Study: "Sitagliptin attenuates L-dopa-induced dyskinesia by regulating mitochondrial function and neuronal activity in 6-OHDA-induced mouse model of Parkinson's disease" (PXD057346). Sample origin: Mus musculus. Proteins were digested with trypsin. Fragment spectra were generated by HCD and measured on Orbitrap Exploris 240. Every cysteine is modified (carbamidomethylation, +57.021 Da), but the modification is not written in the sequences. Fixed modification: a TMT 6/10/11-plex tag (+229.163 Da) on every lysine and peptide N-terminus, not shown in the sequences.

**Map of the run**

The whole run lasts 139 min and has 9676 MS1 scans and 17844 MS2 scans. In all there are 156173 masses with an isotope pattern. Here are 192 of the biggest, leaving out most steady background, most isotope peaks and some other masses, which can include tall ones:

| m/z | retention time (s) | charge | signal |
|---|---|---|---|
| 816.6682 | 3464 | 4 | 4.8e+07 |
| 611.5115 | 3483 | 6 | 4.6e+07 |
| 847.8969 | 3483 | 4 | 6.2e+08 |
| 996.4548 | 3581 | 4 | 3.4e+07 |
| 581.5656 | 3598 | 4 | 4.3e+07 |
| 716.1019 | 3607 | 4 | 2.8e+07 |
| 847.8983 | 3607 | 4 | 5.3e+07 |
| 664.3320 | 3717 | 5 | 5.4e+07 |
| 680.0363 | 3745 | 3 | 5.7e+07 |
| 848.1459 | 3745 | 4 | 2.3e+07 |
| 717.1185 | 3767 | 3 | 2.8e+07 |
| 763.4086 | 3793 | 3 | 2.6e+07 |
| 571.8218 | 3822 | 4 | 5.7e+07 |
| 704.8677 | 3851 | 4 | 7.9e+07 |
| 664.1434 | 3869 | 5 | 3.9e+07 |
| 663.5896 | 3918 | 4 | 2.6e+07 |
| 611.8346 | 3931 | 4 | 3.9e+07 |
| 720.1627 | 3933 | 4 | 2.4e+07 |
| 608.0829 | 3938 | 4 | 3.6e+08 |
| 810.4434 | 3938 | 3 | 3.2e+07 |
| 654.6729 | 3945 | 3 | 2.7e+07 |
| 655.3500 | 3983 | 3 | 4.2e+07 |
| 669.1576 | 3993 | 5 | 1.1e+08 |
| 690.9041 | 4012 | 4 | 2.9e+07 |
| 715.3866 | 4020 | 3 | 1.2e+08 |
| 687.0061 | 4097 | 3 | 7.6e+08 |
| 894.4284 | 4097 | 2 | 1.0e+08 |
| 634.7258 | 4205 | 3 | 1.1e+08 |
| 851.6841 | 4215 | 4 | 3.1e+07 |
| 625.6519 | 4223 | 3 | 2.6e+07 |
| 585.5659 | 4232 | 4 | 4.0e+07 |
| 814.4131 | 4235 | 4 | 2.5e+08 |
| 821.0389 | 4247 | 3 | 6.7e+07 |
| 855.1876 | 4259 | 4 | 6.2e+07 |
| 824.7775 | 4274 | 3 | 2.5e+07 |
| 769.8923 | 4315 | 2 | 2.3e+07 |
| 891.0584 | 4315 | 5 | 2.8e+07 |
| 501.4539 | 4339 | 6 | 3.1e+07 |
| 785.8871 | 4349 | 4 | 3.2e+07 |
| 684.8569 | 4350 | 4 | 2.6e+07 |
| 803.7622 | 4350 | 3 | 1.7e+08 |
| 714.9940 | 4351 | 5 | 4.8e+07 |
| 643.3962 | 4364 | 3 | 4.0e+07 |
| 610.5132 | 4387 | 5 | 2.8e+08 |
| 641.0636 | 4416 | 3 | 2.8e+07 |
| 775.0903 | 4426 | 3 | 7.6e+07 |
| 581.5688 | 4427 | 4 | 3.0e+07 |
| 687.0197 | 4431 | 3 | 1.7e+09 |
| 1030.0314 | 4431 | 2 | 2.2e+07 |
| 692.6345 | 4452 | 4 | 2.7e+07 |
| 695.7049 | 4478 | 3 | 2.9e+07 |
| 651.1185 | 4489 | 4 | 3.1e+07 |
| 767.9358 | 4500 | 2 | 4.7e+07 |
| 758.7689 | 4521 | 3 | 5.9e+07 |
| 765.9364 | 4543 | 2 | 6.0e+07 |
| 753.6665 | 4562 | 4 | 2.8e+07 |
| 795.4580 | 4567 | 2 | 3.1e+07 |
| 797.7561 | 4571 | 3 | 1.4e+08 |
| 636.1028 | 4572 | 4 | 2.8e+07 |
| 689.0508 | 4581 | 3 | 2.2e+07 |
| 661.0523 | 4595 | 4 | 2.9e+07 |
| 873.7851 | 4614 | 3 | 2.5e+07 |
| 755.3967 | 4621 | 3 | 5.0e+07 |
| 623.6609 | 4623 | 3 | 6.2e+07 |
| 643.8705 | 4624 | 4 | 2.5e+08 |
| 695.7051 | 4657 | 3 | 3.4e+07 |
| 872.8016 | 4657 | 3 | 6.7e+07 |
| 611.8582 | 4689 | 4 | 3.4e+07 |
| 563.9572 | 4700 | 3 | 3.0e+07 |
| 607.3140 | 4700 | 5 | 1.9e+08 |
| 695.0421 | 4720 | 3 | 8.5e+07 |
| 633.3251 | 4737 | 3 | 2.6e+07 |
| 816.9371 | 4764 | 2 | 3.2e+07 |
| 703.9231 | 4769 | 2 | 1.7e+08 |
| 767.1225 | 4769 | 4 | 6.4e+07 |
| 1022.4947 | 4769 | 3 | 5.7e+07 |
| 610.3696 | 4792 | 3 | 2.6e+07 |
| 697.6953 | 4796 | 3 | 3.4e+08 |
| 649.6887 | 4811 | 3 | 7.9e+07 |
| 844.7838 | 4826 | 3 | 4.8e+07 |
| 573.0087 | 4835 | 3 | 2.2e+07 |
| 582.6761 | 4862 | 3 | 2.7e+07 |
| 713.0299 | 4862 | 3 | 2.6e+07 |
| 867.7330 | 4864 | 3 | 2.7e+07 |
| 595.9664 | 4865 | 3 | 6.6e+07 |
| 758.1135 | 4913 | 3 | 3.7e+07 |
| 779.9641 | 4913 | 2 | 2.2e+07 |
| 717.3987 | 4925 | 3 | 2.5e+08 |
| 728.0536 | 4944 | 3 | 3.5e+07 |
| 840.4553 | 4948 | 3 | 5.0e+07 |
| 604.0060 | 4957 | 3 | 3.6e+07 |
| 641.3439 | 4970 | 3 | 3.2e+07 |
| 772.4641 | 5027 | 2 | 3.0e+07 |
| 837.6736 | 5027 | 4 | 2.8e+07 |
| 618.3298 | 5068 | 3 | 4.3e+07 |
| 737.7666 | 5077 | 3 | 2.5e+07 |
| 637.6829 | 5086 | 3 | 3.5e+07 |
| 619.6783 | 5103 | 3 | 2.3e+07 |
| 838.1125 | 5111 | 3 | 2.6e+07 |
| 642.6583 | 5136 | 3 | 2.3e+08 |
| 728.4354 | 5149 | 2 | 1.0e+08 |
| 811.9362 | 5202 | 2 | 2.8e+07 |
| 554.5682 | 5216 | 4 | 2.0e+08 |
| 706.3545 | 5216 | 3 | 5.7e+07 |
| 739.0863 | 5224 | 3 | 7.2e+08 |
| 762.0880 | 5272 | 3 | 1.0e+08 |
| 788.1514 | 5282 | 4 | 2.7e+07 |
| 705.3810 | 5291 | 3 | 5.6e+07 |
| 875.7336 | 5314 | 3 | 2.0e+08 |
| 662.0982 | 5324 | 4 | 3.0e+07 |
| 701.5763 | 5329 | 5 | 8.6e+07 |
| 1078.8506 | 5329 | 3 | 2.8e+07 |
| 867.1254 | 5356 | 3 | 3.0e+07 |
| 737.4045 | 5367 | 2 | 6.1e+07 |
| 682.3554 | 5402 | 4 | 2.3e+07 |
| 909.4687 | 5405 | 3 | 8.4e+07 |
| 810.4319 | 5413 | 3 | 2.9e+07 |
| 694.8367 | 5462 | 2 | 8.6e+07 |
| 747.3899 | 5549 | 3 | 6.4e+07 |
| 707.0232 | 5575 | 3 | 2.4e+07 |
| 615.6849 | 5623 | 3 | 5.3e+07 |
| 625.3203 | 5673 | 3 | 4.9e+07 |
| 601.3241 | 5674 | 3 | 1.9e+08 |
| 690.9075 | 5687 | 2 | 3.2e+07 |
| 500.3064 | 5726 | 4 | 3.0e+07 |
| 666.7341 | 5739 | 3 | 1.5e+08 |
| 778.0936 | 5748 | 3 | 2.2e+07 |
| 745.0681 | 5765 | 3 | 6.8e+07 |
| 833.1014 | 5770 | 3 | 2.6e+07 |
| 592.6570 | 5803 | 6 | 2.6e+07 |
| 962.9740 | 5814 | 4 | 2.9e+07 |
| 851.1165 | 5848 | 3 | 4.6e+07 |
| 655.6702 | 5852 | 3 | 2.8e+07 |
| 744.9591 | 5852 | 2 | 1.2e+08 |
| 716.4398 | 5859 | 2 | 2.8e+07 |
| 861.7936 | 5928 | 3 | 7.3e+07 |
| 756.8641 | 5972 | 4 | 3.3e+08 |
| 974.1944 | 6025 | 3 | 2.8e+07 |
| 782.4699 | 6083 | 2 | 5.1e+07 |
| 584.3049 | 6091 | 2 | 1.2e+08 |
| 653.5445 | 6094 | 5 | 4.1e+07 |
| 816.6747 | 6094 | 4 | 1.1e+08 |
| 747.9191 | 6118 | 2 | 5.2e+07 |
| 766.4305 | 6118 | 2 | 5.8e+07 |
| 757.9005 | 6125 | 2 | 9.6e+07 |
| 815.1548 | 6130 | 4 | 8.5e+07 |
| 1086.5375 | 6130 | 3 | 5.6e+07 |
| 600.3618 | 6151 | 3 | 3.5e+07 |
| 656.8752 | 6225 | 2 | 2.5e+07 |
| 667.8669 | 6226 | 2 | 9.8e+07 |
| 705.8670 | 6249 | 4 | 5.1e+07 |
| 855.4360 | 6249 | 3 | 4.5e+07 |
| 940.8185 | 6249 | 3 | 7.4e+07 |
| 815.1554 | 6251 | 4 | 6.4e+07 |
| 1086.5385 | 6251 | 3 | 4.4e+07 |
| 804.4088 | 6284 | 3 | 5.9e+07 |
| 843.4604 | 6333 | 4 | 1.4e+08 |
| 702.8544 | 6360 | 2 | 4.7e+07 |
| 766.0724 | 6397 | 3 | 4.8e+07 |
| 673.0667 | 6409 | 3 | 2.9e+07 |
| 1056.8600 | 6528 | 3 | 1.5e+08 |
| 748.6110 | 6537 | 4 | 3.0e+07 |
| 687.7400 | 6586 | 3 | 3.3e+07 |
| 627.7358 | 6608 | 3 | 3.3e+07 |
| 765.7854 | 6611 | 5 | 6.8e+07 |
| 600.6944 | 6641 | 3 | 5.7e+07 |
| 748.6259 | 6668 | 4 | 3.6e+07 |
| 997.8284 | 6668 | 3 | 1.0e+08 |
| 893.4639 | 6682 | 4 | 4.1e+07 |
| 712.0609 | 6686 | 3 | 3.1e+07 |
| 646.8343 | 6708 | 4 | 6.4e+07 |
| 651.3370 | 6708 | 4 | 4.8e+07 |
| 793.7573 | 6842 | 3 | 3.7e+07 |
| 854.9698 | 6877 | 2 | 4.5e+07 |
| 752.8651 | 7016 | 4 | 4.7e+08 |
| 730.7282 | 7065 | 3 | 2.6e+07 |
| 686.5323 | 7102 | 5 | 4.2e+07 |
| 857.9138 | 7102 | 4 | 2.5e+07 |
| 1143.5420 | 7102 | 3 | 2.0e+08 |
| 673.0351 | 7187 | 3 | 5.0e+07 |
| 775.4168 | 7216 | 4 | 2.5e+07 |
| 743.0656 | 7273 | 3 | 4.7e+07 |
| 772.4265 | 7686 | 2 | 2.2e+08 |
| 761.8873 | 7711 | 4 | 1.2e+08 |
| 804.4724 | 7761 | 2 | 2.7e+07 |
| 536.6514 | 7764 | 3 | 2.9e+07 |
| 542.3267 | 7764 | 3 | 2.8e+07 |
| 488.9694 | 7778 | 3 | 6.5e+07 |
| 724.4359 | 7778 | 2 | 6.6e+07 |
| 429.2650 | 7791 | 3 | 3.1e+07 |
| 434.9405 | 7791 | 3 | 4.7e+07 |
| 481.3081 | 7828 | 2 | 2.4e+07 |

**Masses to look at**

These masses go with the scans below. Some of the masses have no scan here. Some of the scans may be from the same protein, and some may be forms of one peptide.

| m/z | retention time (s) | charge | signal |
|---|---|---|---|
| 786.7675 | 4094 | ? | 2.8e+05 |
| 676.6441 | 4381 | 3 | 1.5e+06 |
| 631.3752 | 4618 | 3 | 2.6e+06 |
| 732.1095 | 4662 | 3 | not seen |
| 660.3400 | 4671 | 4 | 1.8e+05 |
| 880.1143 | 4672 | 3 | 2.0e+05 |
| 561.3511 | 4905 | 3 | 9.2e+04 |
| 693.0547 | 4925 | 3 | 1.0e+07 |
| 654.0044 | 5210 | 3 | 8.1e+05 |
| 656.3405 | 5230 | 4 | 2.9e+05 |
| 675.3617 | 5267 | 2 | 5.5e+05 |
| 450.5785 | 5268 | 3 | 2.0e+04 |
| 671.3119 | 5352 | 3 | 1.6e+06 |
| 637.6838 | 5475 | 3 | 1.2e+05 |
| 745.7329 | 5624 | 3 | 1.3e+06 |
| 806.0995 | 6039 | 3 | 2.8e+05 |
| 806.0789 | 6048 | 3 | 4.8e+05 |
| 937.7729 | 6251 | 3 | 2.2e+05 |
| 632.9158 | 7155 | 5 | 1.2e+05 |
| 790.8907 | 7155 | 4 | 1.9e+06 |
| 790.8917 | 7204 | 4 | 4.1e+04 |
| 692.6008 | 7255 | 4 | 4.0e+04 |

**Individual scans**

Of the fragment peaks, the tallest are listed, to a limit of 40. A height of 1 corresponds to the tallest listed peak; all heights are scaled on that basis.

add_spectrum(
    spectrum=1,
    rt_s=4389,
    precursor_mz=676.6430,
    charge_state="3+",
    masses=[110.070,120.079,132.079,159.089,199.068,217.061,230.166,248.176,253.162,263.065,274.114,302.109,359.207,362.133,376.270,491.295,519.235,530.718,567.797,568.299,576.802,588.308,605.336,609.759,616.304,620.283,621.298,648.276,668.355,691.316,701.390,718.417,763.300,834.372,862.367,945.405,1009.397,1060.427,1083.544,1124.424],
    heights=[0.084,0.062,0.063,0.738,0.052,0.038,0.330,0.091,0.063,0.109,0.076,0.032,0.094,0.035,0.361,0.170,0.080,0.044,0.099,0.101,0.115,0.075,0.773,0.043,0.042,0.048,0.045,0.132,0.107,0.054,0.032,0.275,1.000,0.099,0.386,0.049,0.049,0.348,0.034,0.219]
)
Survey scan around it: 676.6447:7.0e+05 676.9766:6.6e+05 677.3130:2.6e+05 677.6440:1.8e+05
Matches: {"ECEDVM(ox)DWINDK": "99%"}
From: Spectrin alpha chain, non-erythrocytic 1 (Sptan1, P16546)
What each peak is: imm W 159.089, cleaved tag 230.166, int M(ox)D 263.065, int DW-CO 274.114, int DW 302.109, b1 359.207, int DVM(ox) 362.133, y1 376.270, y2 491.295, b2 519.235, y3-NH3 588.308, y3 605.336, a3 620.283, b3 648.276, y4-NH3 701.390, y4 718.417, b4 763.300, a5 834.372, b5 862.367, b6-CH4SO 945.405, b6 1009.397, b7-CH4SO 1060.427, b7 1124.424

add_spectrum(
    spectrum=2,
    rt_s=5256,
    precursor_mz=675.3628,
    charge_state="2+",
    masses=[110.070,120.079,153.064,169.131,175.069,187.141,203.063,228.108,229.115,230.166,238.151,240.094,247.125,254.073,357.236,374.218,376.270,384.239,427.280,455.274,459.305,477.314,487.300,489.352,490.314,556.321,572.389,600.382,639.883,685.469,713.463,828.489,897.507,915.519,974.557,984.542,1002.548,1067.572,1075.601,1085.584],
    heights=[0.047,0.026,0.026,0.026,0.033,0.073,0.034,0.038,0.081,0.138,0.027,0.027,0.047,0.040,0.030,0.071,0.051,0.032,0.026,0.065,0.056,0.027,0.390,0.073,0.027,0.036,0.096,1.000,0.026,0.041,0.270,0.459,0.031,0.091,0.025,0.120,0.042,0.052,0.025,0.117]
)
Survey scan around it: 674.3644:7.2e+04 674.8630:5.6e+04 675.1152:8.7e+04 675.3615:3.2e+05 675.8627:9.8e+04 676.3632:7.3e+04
Matches: {"GSLLIDSSTID": "99%"}
From: 3-hydroxyisobutyrate dehydrogenase, mitochondrial (Hibadh, Q99L13)
What each peak is: int SS 175.069, int DS 203.063, y2-H2O 229.115, cleaved tag 230.166, y2 247.125, b2 374.218, a3 459.305, b3 487.300, a4 572.389, b4 600.382, a5 685.469, b5 713.463, b6 828.489, b7-H2O 897.507, b7 915.519, a8 974.557, b8-H2O 984.542, b8 1002.548, b9-H2O 1085.584

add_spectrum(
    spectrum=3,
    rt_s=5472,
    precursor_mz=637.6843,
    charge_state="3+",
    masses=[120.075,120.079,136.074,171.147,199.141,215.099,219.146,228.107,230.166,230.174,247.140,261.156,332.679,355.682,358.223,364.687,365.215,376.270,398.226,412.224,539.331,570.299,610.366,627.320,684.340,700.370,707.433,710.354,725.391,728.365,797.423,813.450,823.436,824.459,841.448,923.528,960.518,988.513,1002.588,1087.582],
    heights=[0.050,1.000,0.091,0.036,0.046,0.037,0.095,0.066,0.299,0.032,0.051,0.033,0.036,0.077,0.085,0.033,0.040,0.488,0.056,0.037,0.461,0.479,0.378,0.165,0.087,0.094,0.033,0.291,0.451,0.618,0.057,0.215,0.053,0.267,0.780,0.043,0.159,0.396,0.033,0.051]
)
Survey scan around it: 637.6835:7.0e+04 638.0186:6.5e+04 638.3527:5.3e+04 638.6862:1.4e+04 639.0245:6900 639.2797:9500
Matches: {"AGPN(deam)GTLFVVDAYK": "98%"}
From: Adipocyte plasma membrane-associated protein (Apmap, Q9D7N9)
What each peak is: imm F 120.079, imm Y 136.074, int VV-CO 171.147, int VV 199.141, int VD 215.099, int FV-CO 219.146, cleaved tag 230.166, int FV 247.140, int LF 261.156, b2 358.223, y1 376.270, y2 539.331, b4 570.299, y3 610.366, b5 627.320, a6 700.370, b6-H2O 710.354, y4 725.391, b6 728.365, a7 813.450, b7-H2O 823.436, y5 824.459, b7 841.448, y6 923.528, a8 960.518, b8 988.513, b9 1087.582

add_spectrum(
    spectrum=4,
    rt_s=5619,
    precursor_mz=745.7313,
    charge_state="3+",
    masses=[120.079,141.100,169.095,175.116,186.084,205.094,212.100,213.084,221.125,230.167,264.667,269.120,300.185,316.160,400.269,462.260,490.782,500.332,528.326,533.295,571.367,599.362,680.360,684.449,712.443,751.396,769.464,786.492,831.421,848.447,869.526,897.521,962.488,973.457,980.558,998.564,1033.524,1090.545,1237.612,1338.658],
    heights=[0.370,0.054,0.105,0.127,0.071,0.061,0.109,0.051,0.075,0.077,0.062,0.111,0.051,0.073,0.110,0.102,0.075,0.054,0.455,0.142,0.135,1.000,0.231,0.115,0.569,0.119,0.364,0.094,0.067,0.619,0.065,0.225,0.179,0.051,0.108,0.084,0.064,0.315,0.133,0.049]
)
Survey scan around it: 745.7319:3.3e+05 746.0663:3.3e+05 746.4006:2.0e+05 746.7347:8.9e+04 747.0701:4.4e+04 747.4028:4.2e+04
Matches: {"GLQALGQTFGANPAFASSLR": "99%"}
From: Capping protein, Arp2/3 and myosin-I linker protein 3 (Carmil3, Q3UFQ8)
What each peak is: imm F 120.079, int PA-CO 141.100, int PA 169.095, y1 175.116, int GQ 186.084, int FG 205.094, int NP 212.100, cleaved tag 230.167, int PAF 316.160, b2 400.269, y4 462.260, a3 500.332, b3 528.326, y5 533.295, a4 571.367, b4 599.362, y6 680.360, a5 684.449, b5 712.443, y7 751.396, b6 769.464, y8-NH3 831.421, y8 848.447, a7 869.526, b7 897.521, y9 962.488, b8-H2O 980.558, b8 998.564, y10 1033.524, y11 1090.545, y12 1237.612, y13 1338.658

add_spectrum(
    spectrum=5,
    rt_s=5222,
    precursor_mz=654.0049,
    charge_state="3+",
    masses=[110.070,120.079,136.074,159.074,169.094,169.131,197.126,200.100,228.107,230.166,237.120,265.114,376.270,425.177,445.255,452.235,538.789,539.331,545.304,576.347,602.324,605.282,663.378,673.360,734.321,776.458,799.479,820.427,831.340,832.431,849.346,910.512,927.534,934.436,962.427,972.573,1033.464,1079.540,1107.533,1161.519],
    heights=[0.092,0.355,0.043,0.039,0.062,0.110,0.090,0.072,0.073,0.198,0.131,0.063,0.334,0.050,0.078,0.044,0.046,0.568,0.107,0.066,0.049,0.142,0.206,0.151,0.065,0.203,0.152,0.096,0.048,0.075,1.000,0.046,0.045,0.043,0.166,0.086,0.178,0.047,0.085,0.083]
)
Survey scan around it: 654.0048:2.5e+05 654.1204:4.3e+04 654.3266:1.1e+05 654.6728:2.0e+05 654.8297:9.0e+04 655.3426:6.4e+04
Matches: {"NTCEDIAQFLYK": "99%"}
From: Cytohesin-1 (Cyth1, Q9QX11)
What each peak is: imm F 120.079, imm Y 136.074, int AQ 200.100, cleaved tag 230.166, y1 376.270, b2 445.255, y2 539.331, b3 605.282, b4 734.321, y4 799.479, b5-H2O 831.340, b5 849.346, y5-NH3 910.512, y5 927.534, a6 934.436, b6 962.427, b7 1033.464, b8 1161.519

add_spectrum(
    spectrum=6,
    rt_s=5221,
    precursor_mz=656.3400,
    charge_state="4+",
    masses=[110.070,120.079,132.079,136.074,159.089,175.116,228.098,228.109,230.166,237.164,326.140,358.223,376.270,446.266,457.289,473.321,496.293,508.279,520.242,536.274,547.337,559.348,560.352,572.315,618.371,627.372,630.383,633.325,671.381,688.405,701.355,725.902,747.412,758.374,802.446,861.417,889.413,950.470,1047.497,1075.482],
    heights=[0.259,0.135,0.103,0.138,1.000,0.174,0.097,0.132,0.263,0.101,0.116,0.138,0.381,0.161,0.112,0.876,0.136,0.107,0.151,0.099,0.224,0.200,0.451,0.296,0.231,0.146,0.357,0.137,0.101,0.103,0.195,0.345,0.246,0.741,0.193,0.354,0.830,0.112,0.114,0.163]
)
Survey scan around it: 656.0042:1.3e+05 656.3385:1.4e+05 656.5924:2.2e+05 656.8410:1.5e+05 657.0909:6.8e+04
Matches: {"QVDEGMWPPPNNLLNQSPK": "99%"}
From: SRC kinase signaling inhibitor 1 (Srcin1, Q9QWI6)
What each peak is: imm W 159.089, cleaved tag 230.166, y2^2 237.164, int PNN 326.140, b1 358.223, y1 376.270, b2 457.289, y2 473.321, int PPPNN 520.242, int PPNNL 536.274, y3 560.352, b3 572.315, int PPPNNL 633.325, y4-NH3 671.381, y4 688.405, b4 701.355, y11^2 725.902, b5 758.374, y5 802.446, a6 861.417, b6 889.413, a7 1047.497, b7 1075.482
Probable second peptide in the scan: FAVAESDCNLAIALSR (3+, m/z 656.01): y1 175.116, y4 446.266, b3 547.337, y5 559.348, b4 618.371, y6 630.383, b5 747.412

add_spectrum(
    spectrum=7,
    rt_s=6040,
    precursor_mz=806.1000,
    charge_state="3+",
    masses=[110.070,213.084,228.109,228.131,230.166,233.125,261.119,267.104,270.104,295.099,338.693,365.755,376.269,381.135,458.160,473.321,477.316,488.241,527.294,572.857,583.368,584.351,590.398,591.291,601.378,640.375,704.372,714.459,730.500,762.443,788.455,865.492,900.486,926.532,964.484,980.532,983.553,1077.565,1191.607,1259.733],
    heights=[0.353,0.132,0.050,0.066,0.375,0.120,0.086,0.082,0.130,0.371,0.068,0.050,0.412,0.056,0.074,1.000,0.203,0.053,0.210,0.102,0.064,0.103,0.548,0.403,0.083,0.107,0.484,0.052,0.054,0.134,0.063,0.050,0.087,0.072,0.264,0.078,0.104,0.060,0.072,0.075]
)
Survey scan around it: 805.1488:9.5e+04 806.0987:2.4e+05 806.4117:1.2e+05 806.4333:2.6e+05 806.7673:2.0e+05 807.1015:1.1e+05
Matches: {"VM(ox)DIPYLNLEGPDLQPK": "99%"}
From: Poly(A)-specific ribonuclease PARN (Parn, Q8VDG3)
What each peak is: int PD 213.084, int LN 228.131, cleaved tag 230.166, int PY-CO 233.125, int PY 261.119, int GPD 270.104, y1 376.269, y2 473.321, int PYLN 488.241, b3-CH4SO 527.294, y3-H2O 583.368, y3-NH3 584.351, b3 591.291, y3 601.378, b4-CH4SO 640.375, b4 704.372, y4 714.459, b6-CH4SO 900.486, y6 926.532, b6 964.484, y7 983.553, b7 1077.565, b8 1191.607

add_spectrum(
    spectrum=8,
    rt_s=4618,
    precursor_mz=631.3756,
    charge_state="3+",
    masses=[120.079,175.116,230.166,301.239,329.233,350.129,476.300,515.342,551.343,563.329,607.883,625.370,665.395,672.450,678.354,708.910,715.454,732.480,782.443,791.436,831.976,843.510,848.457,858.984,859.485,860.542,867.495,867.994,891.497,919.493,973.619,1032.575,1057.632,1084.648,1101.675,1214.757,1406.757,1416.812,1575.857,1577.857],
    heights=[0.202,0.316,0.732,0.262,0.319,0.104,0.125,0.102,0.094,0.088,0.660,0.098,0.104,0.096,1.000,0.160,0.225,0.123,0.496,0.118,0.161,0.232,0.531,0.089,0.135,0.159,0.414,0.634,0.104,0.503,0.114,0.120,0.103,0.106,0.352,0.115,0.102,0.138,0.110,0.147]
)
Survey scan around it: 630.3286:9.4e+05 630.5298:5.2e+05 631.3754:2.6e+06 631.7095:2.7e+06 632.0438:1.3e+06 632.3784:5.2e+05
Matches: {"VFSDIGAIQSLKR": "99%"}
From: NAD(+) hydrolase SARM1 (Sarm1, Q6PDS3)
What each peak is: imm F 120.079, y1 175.116, cleaved tag 230.166, a1 301.239, b1 329.233, int FSD 350.129, b2 476.300, y2-NH3 515.342, y8^2 551.343, b3 563.329, y9^2 607.883, precursor-H2O^3 625.370, y10^2 665.395, b4 678.354, y11^2 708.910, y4-NH3 715.454, y4 732.480, y12^2 782.443, b5 791.436, y5-NH3 843.510, b6 848.457, y5 860.542, a7 891.497, b7 919.493, y6 973.619, b8 1032.575, y8-NH3 1084.648, y8 1101.675, y9 1214.757, y11 1416.812

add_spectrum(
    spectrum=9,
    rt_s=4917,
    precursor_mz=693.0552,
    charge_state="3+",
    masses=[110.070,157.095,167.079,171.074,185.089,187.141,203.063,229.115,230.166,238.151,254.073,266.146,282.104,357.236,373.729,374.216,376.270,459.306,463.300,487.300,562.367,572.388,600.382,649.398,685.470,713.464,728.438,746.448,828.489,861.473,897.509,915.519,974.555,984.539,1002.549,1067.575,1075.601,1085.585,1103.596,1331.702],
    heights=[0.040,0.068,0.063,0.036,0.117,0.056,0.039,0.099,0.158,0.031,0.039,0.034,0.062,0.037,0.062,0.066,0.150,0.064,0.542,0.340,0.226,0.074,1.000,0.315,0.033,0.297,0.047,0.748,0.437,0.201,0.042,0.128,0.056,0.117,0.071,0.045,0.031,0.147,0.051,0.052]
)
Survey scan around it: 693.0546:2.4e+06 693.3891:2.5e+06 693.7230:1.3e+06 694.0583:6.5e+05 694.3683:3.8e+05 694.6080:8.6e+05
Compared with scan 2, the neutral mass is about 727.43 Da heavier. The peaks in common include that scan's b2, b3, b4, b5, b6, b7 and b8. Shifted by that mass: that scan's y2 to 974.555 (y7 here).
Matches: {"GSLLIDSSTIDPSVSK": "99%"}
From: 3-hydroxyisobutyrate dehydrogenase, mitochondrial (Hibadh, Q99L13)
What each peak is: int PS-CO 157.095, int PS-H2O 167.079, int PS 185.089, int DS 203.063, int ID 229.115, cleaved tag 230.166, y5^2 373.729, b2 374.216, y1 376.270, a3 459.306, y2 463.300, b3 487.300, y3 562.367, a4 572.388, b4 600.382, y4 649.398, a5 685.470, b5 713.464, y5-H2O 728.438, y5 746.448, b6 828.489, y6 861.473, b7-H2O 897.509, b7 915.519, y7 974.555, b8-H2O 984.539, b8 1002.549, y8 1075.601, b9-H2O 1085.585, b9 1103.596, b11 1331.702

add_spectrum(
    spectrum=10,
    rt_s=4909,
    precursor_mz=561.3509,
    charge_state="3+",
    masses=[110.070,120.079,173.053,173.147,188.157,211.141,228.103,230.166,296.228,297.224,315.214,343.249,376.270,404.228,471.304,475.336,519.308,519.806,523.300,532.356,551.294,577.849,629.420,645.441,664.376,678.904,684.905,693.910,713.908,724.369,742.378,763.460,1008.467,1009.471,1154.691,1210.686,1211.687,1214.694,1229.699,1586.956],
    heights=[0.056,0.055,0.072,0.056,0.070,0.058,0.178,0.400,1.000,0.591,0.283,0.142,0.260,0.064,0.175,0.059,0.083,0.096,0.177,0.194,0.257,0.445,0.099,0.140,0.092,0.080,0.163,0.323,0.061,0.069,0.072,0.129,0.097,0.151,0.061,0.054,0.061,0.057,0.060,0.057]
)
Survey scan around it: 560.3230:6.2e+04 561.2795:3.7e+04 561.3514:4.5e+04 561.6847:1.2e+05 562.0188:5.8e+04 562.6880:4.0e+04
Matches: unassigned

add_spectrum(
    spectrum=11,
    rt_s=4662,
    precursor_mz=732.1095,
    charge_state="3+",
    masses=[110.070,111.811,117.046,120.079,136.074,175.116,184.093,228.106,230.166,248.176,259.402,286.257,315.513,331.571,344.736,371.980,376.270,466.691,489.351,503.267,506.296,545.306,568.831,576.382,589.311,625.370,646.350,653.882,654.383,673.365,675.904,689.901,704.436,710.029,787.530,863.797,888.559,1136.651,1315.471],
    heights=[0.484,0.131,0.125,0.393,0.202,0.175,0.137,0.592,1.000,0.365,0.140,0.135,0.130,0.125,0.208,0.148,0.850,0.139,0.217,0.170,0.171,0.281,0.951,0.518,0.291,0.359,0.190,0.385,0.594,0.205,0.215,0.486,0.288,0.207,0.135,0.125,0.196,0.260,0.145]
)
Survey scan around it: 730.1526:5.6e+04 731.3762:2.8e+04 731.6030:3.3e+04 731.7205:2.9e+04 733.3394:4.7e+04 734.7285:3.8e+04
Matches: {"TKVFSDIGAIQSLK": "99%"}
From: NAD(+) hydrolase SARM1 (Sarm1, Q6PDS3)
What each peak is: imm F 120.079, cleaved tag 230.166, b2^2 344.736, y1 376.270, y2 489.351, b6^2 568.831, y3 576.382, b7^2 625.370, b8^2 653.882, b8^2+i 654.383, y4 704.436, b3 787.530, y6 888.559, b6 1136.651

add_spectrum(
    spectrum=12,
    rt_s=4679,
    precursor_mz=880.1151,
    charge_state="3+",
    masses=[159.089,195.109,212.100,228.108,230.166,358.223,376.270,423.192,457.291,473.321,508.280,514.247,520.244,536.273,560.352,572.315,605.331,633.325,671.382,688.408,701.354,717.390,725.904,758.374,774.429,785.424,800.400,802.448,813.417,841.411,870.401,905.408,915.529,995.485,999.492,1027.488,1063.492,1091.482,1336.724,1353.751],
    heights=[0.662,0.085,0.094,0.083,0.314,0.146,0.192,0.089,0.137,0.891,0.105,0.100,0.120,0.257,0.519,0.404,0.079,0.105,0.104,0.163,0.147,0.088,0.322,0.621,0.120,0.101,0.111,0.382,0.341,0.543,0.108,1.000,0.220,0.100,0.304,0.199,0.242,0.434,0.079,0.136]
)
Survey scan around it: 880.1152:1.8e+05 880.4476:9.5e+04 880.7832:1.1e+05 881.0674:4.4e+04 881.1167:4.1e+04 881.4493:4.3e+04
Against scan 6, the neutral mass is about 15.99 Da heavier. Recurring here: scan 6's b4, b5, y1, y2, y3, y4, y5 and y11^2. Shifted by that mass: scan 6's b6 to 905.408, b7 to 1091.482.
Matches: {"QVDEGM(ox)WPPPNNLLNQSPK": "99%"}
From: SRC kinase signaling inhibitor 1 (Srcin1, Q9QWI6)
What each peak is: imm W 159.089, int PP 195.109, int PN 212.100, cleaved tag 230.166, b1 358.223, y1 376.270, int PPNN 423.192, b2 457.291, y2 473.321, int PPPNN 520.244, int PPNNL 536.273, y3 560.352, b3 572.315, int PPPNNL 633.325, y4-NH3 671.382, y4 688.408, b4 701.354, y11-NH3^2 717.390, y11^2 725.904, b5 758.374, y12^2 774.429, y5-NH3 785.424, y5 802.448, b6-CH4SO 841.411, b6 905.408, y6 915.529, b7-CH4SO 1027.488, a7 1063.492, b7 1091.482, y10-NH3 1336.724, y10 1353.751

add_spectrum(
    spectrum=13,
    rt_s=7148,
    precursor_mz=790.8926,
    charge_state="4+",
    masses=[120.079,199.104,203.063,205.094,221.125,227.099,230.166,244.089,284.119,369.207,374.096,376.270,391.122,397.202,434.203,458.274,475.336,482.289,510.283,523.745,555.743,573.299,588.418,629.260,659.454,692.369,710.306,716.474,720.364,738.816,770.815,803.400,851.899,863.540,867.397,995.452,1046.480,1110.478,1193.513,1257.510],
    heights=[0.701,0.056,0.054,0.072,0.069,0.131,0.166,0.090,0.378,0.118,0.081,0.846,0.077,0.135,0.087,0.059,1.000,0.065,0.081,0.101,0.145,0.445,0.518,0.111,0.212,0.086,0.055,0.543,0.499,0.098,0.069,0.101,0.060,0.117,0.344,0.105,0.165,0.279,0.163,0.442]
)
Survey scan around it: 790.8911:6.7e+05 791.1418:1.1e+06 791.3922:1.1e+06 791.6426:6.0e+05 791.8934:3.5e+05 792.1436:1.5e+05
Matches: {"DLDFM(ox)QDM(ox)PEGLLLDSDTFGALVK": "99%"}
From: Phosphatidylinositol 4-phosphate 5-kinase type-1 gamma (Pip5k1c, O70161)
What each peak is: imm F 120.079, int PE-CO 199.104, int DS 203.063, int FG 205.094, int PE 227.099, cleaved tag 230.166, int QD 244.089, int PEG 284.119, y1 376.270, int M(ox)QD 391.122, int PEGL 397.202, b2 458.274, y2 475.336, int PEGLL 510.283, b3 573.299, y3 588.418, y4 659.454, a4 692.369, y5 716.474, b4 720.364, b5-CH4SO 803.400, y6 863.540, b5 867.397, b6 995.452, b7-CH4SO 1046.480, b7 1110.478, b8-CH4SO 1193.513, b8 1257.510

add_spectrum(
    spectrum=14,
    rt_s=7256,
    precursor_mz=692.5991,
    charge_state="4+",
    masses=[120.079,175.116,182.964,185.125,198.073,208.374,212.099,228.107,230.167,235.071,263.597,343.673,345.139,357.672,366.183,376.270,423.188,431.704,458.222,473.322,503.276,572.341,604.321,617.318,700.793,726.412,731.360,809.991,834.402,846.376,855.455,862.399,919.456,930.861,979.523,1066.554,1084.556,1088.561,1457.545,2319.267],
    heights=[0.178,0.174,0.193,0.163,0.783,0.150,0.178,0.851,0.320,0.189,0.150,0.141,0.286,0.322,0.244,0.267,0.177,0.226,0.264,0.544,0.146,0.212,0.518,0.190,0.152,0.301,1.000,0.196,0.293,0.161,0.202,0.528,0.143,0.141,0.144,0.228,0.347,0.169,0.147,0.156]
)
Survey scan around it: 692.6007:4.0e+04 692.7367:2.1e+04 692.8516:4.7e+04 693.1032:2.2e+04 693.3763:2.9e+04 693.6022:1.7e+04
Matches: {"ICNNMLLAISM(ox)IGTAEAM(ox)NLGIR": "90%"}
From: 3-hydroxyisobutyrate dehydrogenase, mitochondrial (Hibadh, Q99L13)
What each peak is: y1 175.116, cleaved tag 230.167, b2 503.276, y5 572.341, b3 617.318, y7-CH4SO 726.412, b4 731.360, a5 834.402, y8-CH4SO 855.455, b5 862.399, y8 919.456, y11-CH4SO 1084.556, b7 1088.561

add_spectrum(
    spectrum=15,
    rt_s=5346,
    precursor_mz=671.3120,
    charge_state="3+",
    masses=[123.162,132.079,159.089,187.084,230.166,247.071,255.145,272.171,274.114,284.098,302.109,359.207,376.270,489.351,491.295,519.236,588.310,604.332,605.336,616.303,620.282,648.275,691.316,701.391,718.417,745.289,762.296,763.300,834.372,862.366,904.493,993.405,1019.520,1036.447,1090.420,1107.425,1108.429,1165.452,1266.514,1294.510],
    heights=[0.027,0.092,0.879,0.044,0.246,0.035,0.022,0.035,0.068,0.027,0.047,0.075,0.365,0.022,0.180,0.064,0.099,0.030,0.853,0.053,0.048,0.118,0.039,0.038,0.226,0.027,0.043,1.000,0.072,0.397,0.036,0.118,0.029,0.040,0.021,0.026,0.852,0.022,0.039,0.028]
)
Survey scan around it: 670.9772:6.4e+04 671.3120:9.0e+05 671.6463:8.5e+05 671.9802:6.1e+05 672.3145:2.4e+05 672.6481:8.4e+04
Relative to scan 1, this peptide measures about 15.99 Da lighter. The peaks in common include that scan's b2, b3, b4, b5, y1, y2, y3 and y4. Moved by the same mass: that scan's b6 to 993.405, b7 to 1108.429.
Matches: {"ECEDVMDWINDK": "99%"}
From: Spectrin alpha chain, non-erythrocytic 1 (Sptan1, P16546)
What each peak is: imm W 159.089, cleaved tag 230.166, int MD 247.071, int DW-CO 274.114, int DW 302.109, b1 359.207, y1 376.270, y2 491.295, b2 519.236, y3-NH3 588.310, y3 605.336, a3 620.282, b3 648.275, y4-NH3 701.391, y4 718.417, b4-H2O 745.289, b4 763.300, a5 834.372, b5 862.366, y5 904.493, b6 993.405, y6 1019.520, b7-H2O 1090.420, b7 1108.429, a8 1266.514, b8 1294.510

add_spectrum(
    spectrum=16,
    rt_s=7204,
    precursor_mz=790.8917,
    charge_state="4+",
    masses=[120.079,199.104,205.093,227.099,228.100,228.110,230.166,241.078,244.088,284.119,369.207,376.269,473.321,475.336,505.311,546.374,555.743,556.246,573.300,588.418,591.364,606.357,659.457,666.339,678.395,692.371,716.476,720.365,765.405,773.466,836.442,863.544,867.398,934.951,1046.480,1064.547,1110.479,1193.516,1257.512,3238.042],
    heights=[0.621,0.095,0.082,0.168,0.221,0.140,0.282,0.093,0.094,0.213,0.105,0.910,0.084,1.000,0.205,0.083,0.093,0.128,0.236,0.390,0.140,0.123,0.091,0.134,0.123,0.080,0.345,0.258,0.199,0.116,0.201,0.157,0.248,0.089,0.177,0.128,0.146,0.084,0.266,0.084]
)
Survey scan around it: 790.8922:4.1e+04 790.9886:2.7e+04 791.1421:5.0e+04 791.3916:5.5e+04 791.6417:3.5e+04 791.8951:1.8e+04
The same precursor as scan 13. Recurring here: that scan's b7, b8, y1, y2, y3, y4, y5 and y6.
Matches: {"DLDFM(ox)QDM(ox)PEGLLLDSDTFGALVK": "90%"}
From: Phosphatidylinositol 4-phosphate 5-kinase type-1 gamma (Pip5k1c, O70161)
What each peak is: imm F 120.079, int PE-CO 199.104, int FG 205.093, int PE 227.099, cleaved tag 230.166, int QD 244.088, int PEG 284.119, y1 376.269, y2 475.336, b3 573.300, y3 588.418, y4 659.457, a4 692.371, y5 716.476, b4 720.365, y6 863.544, b5 867.398, b7-CH4SO 1046.480, b7 1110.479, b8-CH4SO 1193.516, b8 1257.512

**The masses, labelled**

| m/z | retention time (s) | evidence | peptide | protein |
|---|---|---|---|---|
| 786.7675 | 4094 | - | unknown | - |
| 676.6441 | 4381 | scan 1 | ECEDVM(ox)DWINDK | Sptan1 |
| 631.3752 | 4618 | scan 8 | VFSDIGAIQSLKR | Sarm1 |
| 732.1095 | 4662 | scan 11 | TKVFSDIGAIQSLK | Sarm1 |
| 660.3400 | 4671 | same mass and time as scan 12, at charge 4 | QVDEGM(ox)WPPPNNLLNQSPK | Srcin1 |
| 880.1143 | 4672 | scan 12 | QVDEGM(ox)WPPPNNLLNQSPK | Srcin1 |
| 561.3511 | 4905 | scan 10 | unknown | - |
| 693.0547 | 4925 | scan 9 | GSLLIDSSTIDPSVSK | Hibadh |
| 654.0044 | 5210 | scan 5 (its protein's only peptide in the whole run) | NTCEDIAQFLYK | Cyth1 (rests on one peptide) |
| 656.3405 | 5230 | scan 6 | QVDEGMWPPPNNLLNQSPK | Srcin1 |
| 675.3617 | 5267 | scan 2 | GSLLIDSSTID | Hibadh |
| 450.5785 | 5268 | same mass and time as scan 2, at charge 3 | GSLLIDSSTID | Hibadh |
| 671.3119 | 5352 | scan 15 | ECEDVMDWINDK | Sptan1 |
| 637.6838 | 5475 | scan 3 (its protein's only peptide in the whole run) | AGPN(deam)GTLFVVDAYK | Apmap (rests on one peptide) |
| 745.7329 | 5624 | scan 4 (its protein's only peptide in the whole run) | GLQALGQTFGANPAFASSLR | Carmil3 (rests on one peptide) |
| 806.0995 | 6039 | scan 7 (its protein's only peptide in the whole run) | VM(ox)DIPYLNLEGPDLQPK | Parn (rests on one peptide) |
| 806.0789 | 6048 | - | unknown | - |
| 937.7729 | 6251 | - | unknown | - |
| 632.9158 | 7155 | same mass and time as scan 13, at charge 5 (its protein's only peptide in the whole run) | DLDFM(ox)QDM(ox)PEGLLLDSDTFGALVK | Pip5k1c (rests on one peptide) |
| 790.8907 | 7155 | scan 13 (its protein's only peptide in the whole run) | DLDFM(ox)QDM(ox)PEGLLLDSDTFGALVK | Pip5k1c (rests on one peptide) |
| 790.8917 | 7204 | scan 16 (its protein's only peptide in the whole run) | DLDFM(ox)QDM(ox)PEGLLLDSDTFGALVK | Pip5k1c (rests on one peptide) |
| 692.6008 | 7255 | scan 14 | ICNNMLLAISM(ox)IGTAEAM(ox)NLGIR | Hibadh |

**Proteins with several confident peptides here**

- Scans 2, 9 and 14: 3 peptides of 3-hydroxyisobutyrate dehydrogenase, mitochondrial (Hibadh, Q99L13). These scans cover residues 125-140 and 209-231 of its 335 residues.
- Scans 8 and 11: 2 peptides of NAD(+) hydrolase SARM1 (Sarm1, Q6PDS3). These scans cover residues 362-376 of its 724 residues.